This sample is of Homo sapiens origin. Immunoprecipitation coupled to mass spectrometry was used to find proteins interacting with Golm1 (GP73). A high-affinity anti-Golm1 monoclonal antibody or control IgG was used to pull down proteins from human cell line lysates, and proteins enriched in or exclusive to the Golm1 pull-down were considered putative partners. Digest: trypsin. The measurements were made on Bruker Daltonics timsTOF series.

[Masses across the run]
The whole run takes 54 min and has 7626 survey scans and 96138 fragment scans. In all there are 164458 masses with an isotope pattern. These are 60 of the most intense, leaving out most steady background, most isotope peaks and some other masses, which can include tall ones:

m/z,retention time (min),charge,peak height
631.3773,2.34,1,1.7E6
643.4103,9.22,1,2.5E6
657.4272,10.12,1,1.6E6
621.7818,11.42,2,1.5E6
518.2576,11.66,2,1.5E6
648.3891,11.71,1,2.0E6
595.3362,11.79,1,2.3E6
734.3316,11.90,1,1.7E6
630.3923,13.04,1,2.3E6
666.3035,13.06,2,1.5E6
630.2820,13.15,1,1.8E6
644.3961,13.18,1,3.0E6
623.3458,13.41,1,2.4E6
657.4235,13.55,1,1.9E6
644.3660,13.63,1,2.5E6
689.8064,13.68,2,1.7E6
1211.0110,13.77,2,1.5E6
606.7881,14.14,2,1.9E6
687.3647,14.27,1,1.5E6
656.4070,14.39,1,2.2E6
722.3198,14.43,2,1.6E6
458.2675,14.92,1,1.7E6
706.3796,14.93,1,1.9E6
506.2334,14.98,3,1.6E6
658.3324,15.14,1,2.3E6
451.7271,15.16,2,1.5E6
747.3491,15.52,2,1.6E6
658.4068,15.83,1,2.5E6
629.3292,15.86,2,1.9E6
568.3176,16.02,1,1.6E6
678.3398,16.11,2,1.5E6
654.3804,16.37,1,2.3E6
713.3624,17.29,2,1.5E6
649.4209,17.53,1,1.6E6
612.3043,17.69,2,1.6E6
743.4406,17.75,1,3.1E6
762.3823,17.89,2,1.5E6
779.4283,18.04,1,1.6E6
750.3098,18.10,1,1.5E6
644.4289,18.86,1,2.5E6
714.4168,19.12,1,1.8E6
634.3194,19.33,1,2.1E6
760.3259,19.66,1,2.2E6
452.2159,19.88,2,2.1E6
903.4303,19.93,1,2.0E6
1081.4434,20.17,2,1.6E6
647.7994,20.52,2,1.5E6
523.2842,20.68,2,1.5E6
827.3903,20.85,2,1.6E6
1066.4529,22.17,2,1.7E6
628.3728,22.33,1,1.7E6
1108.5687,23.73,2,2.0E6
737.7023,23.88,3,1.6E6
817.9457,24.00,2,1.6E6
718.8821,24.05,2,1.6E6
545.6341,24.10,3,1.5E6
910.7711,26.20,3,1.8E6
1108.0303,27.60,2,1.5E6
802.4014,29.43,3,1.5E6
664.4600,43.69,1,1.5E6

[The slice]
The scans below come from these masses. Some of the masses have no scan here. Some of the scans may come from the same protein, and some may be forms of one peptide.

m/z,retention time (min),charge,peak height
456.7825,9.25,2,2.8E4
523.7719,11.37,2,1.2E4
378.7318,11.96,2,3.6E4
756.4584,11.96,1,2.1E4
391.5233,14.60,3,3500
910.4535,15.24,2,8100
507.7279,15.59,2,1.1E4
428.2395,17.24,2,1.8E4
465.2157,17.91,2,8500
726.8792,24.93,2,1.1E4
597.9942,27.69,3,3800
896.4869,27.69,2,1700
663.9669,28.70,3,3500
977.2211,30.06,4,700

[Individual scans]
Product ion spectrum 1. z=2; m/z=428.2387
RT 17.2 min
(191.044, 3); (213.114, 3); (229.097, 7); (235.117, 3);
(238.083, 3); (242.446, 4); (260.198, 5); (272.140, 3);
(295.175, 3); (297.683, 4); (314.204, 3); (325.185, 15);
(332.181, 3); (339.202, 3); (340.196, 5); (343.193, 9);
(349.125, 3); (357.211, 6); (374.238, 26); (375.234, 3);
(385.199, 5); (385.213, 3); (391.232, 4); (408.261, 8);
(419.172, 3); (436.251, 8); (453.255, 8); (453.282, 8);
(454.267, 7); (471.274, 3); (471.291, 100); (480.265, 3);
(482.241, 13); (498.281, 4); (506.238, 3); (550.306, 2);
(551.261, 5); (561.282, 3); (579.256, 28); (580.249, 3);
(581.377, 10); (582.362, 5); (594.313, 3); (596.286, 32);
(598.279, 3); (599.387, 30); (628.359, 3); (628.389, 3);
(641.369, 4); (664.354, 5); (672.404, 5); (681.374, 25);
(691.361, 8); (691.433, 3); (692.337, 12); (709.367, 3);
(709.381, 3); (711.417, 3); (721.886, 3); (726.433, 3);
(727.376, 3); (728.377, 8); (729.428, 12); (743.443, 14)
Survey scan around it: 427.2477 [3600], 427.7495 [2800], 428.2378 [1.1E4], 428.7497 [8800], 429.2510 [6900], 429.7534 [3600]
Suggested sequence: unassigned

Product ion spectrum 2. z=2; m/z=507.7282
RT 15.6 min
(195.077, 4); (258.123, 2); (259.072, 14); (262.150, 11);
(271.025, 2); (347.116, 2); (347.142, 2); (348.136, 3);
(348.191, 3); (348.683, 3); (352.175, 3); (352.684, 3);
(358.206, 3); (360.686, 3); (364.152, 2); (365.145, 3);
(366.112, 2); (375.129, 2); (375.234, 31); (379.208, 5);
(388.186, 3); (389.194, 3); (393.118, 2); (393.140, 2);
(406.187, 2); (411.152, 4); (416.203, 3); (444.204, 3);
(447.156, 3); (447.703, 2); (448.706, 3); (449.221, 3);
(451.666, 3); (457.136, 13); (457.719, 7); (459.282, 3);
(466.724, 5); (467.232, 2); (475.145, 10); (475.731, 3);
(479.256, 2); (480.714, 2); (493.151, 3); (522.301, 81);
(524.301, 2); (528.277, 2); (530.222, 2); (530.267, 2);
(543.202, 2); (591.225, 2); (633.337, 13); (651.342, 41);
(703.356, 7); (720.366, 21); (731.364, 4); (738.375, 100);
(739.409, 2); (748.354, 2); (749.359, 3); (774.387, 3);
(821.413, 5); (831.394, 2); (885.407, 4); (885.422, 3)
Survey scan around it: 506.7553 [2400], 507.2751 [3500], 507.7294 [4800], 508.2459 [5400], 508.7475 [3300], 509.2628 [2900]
Suggested sequence: EM[Oxidation]SEFLSR - 0.99
Fragment matches: 259.072 -> b2-H2O, 262.150 -> y2, 348.191 -> int(FLS), 358.206 -> y3-NH3, 360.686 -> y6-H2O++, 364.152 -> int(SEF), 375.234 -> y3, 475.145 -> b4-H2O, 475.731 -> precursor-CH4SO++, 522.301 -> y4, 633.337 -> y5-H2O, 651.342 -> y5, 720.366 -> y6-H2O, 738.375 -> y6, 821.413 -> y7-CH4SO, 885.407 -> y7

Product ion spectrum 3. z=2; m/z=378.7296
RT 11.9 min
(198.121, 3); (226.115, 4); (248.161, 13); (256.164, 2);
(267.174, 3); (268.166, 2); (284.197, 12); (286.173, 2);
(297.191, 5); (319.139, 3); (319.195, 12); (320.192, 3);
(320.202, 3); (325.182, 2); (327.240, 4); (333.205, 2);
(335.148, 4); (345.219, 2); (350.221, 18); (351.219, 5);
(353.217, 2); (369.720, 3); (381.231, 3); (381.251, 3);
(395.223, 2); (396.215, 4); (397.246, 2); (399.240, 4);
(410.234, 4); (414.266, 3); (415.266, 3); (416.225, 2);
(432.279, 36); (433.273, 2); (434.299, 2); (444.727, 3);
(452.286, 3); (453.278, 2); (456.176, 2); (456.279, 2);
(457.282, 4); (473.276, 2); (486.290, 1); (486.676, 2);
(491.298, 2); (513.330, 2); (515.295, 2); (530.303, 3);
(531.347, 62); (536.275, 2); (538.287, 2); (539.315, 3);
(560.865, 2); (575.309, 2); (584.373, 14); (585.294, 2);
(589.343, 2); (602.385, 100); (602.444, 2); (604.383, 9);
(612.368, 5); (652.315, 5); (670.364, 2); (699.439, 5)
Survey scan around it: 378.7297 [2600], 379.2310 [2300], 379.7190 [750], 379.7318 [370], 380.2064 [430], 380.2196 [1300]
Suggested sequence: GPAVLATK - 0.90
Fragment matches: 198.121 -> a3, 226.115 -> b3, 248.161 -> y2, 268.166 -> int(PAV), 284.197 -> int(AVL), 286.173 -> int(LAT), 297.191 -> a4, 319.195 -> y3, 325.182 -> b4, 350.221 -> y7++, 369.720 -> precursor-H2O++, 414.266 -> y4-H2O, 432.279 -> y4, 452.286 -> int(PAVLA), 491.298 -> b6-H2O, 513.330 -> y5-H2O, 531.347 -> y5, 584.373 -> y6-H2O, 602.385 -> y6, 699.439 -> y7

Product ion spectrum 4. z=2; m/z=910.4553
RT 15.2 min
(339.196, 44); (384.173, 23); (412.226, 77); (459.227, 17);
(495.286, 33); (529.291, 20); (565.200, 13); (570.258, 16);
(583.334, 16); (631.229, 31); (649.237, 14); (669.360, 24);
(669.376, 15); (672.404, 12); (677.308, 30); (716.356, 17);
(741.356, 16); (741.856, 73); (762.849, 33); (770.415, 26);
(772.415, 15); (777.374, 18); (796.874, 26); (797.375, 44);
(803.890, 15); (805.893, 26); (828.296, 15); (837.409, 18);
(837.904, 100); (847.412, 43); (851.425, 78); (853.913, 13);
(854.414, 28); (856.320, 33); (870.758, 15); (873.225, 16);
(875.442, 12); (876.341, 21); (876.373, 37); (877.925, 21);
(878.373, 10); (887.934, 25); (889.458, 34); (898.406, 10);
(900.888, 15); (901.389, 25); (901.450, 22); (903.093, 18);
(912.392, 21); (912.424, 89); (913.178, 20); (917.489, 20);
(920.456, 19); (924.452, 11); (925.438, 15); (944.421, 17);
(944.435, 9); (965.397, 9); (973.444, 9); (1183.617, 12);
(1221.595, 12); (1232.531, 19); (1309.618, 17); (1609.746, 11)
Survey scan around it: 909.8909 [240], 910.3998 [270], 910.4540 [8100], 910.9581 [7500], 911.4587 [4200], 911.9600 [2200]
Suggested sequence: LPQPSDQHFTSAVHQK - 0.99
Fragment matches: 339.196 -> b3, 412.226 -> y3, 669.360 -> y6, 741.356 -> y13++, 770.415 -> y7, 796.874 -> y14-NH3++, 797.375 -> y14-NH3++ 13C, 837.409 -> b15++, 853.913 -> y15++, 901.450 -> precursor-H2O++, 917.489 -> y8, 1309.618 -> b12, 1609.746 -> y14

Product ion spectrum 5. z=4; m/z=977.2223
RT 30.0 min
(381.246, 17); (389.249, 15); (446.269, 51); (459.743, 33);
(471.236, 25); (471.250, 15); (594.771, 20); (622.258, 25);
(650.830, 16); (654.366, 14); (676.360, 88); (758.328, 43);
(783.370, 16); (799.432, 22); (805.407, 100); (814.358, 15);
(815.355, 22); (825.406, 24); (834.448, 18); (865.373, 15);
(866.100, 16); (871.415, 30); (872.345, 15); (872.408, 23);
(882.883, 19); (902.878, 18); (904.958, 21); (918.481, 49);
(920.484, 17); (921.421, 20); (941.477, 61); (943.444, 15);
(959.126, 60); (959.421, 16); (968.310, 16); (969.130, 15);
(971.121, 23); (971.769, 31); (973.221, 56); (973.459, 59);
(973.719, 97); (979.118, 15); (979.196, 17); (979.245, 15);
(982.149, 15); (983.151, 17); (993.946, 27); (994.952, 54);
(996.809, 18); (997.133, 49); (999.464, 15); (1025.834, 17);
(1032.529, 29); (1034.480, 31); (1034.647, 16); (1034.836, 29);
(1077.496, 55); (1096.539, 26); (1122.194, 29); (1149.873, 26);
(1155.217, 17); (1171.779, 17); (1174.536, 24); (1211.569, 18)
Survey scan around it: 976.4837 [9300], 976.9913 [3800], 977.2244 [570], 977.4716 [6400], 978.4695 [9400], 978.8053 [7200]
Suggested sequence: [Gln->pyro-Glu]-QMELHPDKPPILLVAGKDDMEMC[Carbamidomethyl]ELNLEETGLTR - 0.90
Fragment matches: 389.249 -> y3, 446.269 -> y4, 459.743 -> y8++, 622.258 -> b5, 676.360 -> y6, 783.370 -> y13++, 805.407 -> y7, 918.481 -> y8, 982.149 -> y26+++, 996.809 -> b26+++, 1032.529 -> y9, 1034.480 -> b27+++, 1077.496 -> b28+++

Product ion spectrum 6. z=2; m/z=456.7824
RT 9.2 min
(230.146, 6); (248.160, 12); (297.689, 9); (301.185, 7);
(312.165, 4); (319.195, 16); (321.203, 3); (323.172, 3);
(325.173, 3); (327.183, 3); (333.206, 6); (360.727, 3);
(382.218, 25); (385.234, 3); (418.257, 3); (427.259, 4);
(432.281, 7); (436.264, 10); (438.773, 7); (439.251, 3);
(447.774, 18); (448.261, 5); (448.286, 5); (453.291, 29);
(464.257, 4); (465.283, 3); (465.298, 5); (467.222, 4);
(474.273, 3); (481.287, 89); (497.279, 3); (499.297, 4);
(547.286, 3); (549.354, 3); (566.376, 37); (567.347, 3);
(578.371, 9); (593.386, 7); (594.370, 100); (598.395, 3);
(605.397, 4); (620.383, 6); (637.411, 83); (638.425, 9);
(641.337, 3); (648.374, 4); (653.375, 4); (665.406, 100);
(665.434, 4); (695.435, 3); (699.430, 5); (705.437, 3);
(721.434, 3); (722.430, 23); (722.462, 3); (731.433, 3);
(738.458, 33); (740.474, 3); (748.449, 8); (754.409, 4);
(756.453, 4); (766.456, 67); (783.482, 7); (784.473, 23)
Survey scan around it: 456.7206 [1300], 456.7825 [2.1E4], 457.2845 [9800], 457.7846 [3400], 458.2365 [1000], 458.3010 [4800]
Compared with scan 3, this peptide measures about 156.11 Da heavier. Recurring here: scan 3's y2, y3, y4 and y7. Shifted by that mass: scan 3's b3 to 382.218 (b4 here), b4 to 481.287 (b5 here).
Suggested sequence: RGPAVLATK - 0.99
Fragment matches: 230.146 -> y2-H2O, 248.160 -> y2, 297.689 -> b6++, 301.185 -> y3-H2O, 319.195 -> y3, 333.206 -> b7++, 382.218 -> b4, 432.281 -> y4, 447.774 -> precursor-H2O++, 453.291 -> a5, 464.257 -> b5-NH3, 481.287 -> b5, 566.376 -> a6, 594.370 -> b6, 637.411 -> a7, 648.374 -> b7-NH3, 665.406 -> b7, 699.430 -> y7, 738.458 -> a8, 748.449 -> b8-H2O, 756.453 -> y8, 766.456 -> b8

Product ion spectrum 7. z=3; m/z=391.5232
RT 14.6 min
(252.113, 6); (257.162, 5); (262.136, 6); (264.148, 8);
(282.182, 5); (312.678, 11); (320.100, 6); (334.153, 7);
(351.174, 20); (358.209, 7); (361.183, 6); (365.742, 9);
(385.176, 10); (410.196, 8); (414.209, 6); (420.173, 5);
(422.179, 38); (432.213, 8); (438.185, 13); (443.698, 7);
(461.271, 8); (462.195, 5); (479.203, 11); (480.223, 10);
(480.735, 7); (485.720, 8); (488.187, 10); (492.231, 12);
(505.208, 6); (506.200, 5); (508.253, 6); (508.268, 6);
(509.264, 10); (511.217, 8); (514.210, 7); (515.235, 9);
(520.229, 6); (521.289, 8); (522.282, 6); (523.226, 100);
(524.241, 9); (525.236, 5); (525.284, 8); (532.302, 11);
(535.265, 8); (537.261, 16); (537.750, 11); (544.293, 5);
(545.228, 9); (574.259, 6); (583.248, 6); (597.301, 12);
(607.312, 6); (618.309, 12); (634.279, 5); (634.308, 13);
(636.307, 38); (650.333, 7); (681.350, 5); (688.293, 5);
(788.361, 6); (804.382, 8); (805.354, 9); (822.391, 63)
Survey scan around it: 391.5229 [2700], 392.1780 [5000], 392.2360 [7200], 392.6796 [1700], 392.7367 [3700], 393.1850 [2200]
Suggested sequence: VNHWLTC[Carbamidomethyl]SR - 0.99
Fragment matches: 334.153 -> b3-NH3, 351.174 -> b3, 422.179 -> y3, 438.185 -> int(NHW), 462.195 -> int(LTC[Carbamidomethyl]S), 480.223 -> y7++, 505.208 -> y4-H2O, 506.200 -> y4-NH3, 520.229 -> b4-NH3, 523.226 -> y4, 537.261 -> b4, 618.309 -> y5-H2O, 636.307 -> y5, 650.333 -> b5, 804.382 -> y6-H2O, 805.354 -> y6-NH3, 822.391 -> y6

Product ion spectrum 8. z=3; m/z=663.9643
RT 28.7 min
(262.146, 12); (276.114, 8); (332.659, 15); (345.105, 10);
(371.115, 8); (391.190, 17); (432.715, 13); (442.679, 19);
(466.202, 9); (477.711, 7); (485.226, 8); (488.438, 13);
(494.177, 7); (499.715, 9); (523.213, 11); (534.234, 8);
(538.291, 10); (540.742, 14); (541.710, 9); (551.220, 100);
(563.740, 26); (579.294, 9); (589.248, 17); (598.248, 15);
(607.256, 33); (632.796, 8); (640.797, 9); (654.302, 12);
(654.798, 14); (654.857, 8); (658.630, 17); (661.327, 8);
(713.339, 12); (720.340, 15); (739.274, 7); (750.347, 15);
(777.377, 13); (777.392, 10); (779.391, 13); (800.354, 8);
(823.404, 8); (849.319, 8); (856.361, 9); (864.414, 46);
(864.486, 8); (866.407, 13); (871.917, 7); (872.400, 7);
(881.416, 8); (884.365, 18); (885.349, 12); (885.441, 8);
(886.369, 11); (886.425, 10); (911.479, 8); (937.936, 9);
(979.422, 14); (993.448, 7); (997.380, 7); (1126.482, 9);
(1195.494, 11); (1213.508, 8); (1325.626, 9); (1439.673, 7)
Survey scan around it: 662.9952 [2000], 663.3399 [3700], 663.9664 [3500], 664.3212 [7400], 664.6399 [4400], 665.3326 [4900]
Suggested sequence: N[Deamidated]NDALHMSLESLIC[Carbamidomethyl]ESR - 0.95
Fragment matches: 262.146 -> y2, 276.114 -> y4++, 332.659 -> y5++, 345.105 -> b3, 391.190 -> y3, 432.715 -> y7++, 442.679 -> b8++, 551.220 -> y4, 563.740 -> b10++, 598.248 -> b11-H2O++, 607.256 -> b11++, 654.302 -> y11-NH3++, 654.798 -> b12-H2O++, 720.340 -> b13++, 777.392 -> y6, 800.354 -> b14++, 823.404 -> y14++, 856.361 -> b15-NH3++, 864.414 -> y7, 871.917 -> y15-H2O++, 872.400 -> y15-NH3++, 884.365 -> b8, 937.936 -> y16++, 979.422 -> b9-H2O, 993.448 -> y8, 1126.482 -> b10, 1195.494 -> b11-H2O, 1213.508 -> b11, 1439.673 -> b13

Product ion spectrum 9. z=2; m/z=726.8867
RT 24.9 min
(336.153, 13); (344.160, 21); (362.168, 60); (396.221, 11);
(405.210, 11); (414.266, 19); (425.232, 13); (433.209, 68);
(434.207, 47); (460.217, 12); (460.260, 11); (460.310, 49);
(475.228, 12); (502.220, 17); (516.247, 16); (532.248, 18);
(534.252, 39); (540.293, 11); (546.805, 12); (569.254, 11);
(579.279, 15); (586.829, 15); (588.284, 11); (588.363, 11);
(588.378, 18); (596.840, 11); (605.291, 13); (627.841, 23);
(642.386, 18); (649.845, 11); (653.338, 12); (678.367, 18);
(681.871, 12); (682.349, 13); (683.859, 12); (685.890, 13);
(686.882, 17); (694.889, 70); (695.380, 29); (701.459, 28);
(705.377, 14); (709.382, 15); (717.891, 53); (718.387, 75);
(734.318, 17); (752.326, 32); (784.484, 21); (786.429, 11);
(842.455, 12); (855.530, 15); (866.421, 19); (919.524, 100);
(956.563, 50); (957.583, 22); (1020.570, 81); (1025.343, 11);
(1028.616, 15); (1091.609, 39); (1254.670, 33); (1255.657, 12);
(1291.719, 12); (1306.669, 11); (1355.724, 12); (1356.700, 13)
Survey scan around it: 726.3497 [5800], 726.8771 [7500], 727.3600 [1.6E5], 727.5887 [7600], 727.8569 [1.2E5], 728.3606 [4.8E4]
Suggested sequence: PTYATAM[Oxidation]LQSLLK - 0.99
Fragment matches: 336.153 -> int(TYA), 344.160 -> b3-H2O, 362.168 -> b3, 405.210 -> a4, 433.209 -> b4, 460.260 -> y8++, 460.310 -> y4, 516.247 -> b5-H2O, 534.252 -> b5, 588.378 -> y5, 605.291 -> b6, 627.841 -> y11++, 678.367 -> y12++, 694.889 -> precursor-CH4SO++, 701.459 -> y6, 717.891 -> precursor-H2O++, 718.387 -> precursor-NH3++, 734.318 -> b7-H2O, 752.326 -> b7, 855.530 -> y8-CH4SO, 919.524 -> y8, 1020.570 -> y9, 1091.609 -> y10, 1254.670 -> y11, 1291.719 -> y12-CH4SO, 1306.669 -> b12, 1355.724 -> y12

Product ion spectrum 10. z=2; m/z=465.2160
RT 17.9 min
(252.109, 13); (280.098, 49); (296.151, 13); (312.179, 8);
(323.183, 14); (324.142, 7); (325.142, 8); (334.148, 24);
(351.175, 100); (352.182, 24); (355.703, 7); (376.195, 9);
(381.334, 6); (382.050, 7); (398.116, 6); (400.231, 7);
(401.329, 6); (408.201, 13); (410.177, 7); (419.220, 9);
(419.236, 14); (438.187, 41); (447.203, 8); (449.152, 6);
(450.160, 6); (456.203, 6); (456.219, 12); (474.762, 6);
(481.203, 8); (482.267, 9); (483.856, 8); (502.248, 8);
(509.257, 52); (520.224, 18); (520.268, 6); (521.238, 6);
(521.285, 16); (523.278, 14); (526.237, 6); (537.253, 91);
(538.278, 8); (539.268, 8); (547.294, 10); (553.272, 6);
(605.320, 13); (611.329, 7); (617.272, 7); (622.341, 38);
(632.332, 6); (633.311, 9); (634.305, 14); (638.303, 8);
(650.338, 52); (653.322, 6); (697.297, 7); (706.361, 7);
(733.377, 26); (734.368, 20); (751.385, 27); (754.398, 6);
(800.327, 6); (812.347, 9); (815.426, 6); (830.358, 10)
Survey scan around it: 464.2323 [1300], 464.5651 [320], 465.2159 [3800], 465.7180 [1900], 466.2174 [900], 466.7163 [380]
Relative to scan 7, the neutral mass is about 243.13 Da lighter. Recurring here: scan 7's b3, b4 and b5. Moved by the same mass: scan 7's y4 to 280.098 (y2 here).
Suggested sequence: VNHWLTC[Carbamidomethyl] - 0.90
Fragment matches: 252.109 -> int(NH), 280.098 -> y2, 296.151 -> int(HW-CO), 323.183 -> a3, 324.142 -> int(HW), 334.148 -> b3-NH3, 351.175 -> b3, 376.195 -> b6++, 438.187 -> int(NHW), 456.219 -> precursor-H2O++, 509.257 -> a4, 520.224 -> b4-NH3, 537.253 -> b4, 538.278 -> int(HWLT), 622.341 -> a5, 632.332 -> b5-H2O, 633.311 -> b5-NH3, 650.338 -> b5, 733.377 -> b6-H2O, 734.368 -> b6-NH3, 751.385 -> b6, 812.347 -> y6-H2O, 830.358 -> y6

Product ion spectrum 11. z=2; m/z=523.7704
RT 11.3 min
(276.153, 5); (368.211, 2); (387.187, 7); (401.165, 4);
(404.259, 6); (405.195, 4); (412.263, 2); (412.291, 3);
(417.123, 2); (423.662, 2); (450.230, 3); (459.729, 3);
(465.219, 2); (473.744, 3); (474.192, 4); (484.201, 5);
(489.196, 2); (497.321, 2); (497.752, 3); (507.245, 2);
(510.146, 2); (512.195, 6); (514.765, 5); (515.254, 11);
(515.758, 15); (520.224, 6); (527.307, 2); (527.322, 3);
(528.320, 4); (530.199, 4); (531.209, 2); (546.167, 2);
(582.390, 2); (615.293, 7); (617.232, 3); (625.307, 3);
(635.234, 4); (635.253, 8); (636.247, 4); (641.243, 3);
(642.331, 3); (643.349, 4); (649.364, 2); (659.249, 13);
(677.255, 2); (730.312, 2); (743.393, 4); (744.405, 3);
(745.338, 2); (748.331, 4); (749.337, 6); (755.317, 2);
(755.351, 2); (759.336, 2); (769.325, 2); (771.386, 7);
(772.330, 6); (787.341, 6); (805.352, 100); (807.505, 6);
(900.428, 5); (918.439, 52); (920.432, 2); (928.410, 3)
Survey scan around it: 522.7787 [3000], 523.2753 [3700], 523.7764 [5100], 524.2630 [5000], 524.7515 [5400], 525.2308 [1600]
Suggested sequence: KIGLDDEEK - 0.99
Fragment matches: 276.153 -> y2, 387.187 -> y3-H2O, 401.165 -> int(GLDD), 405.195 -> y3, 412.291 -> b4, 459.729 -> y8++, 514.765 -> precursor-H2O++, 515.254 -> precursor-NH3++, 520.224 -> y4, 527.322 -> b5, 617.232 -> y5-H2O, 625.307 -> b6-NH3, 635.253 -> y5, 730.312 -> y6-H2O, 743.393 -> a7, 748.331 -> y6, 771.386 -> b7, 787.341 -> y7-H2O, 805.352 -> y7, 900.428 -> b8, 918.439 -> y8

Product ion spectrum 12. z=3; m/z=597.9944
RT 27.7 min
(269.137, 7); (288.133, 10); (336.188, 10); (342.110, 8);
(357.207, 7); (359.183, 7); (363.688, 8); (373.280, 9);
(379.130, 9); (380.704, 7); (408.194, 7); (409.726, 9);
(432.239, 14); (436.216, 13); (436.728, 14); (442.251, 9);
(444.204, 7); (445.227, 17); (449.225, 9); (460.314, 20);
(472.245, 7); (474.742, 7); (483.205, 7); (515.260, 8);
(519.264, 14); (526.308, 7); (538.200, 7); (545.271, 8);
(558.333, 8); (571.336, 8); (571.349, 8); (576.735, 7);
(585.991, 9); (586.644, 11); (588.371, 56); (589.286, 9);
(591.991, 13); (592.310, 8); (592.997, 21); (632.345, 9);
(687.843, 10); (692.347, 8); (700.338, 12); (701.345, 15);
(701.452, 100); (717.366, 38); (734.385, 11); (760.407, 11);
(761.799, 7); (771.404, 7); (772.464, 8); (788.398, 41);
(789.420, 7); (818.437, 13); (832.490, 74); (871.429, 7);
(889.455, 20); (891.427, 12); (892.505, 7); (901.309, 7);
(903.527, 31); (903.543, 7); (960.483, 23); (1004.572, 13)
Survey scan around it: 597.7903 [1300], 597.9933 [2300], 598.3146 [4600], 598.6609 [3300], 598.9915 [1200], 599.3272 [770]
Compared with scan 9, the neutral mass is about 339.20 Da heavier. Recurring here: scan 9's y4, y5 and y6.
Suggested sequence: QARPTYATAMLQSLLK - 0.99
Fragment matches: 269.137 -> b5-NH3++, 359.183 -> b6++, 373.280 -> y3, 436.216 -> b8-H2O++, 445.227 -> b8++, 460.314 -> y4, 571.349 -> y5-NH3, 588.371 -> y5, 591.991 -> precursor-H2O+++, 592.310 -> precursor-NH3+++, 700.338 -> b6-NH3, 701.345 -> b13-H2O++, 701.452 -> y6, 717.366 -> b6, 760.407 -> a7, 788.398 -> b7, 832.490 -> y7, 871.429 -> b8-H2O, 889.455 -> b8, 903.527 -> y8, 960.483 -> b9, 1004.572 -> y9

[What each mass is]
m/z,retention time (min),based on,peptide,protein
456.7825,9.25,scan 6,RGPAVLATK,MYO6
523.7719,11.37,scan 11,KIGLDDEEK,MYO6
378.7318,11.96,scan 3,GPAVLATK,MYO6
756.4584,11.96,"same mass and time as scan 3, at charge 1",GPAVLATK,MYO6
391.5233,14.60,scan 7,VNHWLTC[Carbamidomethyl]SR,MYO6
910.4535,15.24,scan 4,LPQPSDQHFTSAVHQK,MYO6
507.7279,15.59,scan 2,EM[Oxidation]SEFLSR,MYO6
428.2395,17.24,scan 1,not assigned,-
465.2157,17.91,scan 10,VNHWLTC[Carbamidomethyl],MYO6
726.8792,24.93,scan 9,PTYATAM[Oxidation]LQSLLK,MYO6
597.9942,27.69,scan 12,QARPTYATAMLQSLLK,MYO6
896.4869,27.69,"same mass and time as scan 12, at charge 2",QARPTYATAMLQSLLK,MYO6
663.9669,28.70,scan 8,N[Deamidated]NDALHMSLESLIC[Carbamidomethyl]ESR,MYO6
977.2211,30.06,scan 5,[Gln->pyro-Glu]-QMELHPDKPPILLVAGKDDMEMC[Carbamidomethyl]ELNLEETGLTR,MYO6

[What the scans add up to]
- Scans 2, 3, 4, 5, 6, 7, 8, 9, 10, 11 and 12: 11 peptides of Unconventional myosin-VI (MYO6, Q9UM54). These scans cover residues 326-334, 535-550, 597-613, 784-792, 1061-1076, 1214-1247 and 1279-1294 of its 1294 residues.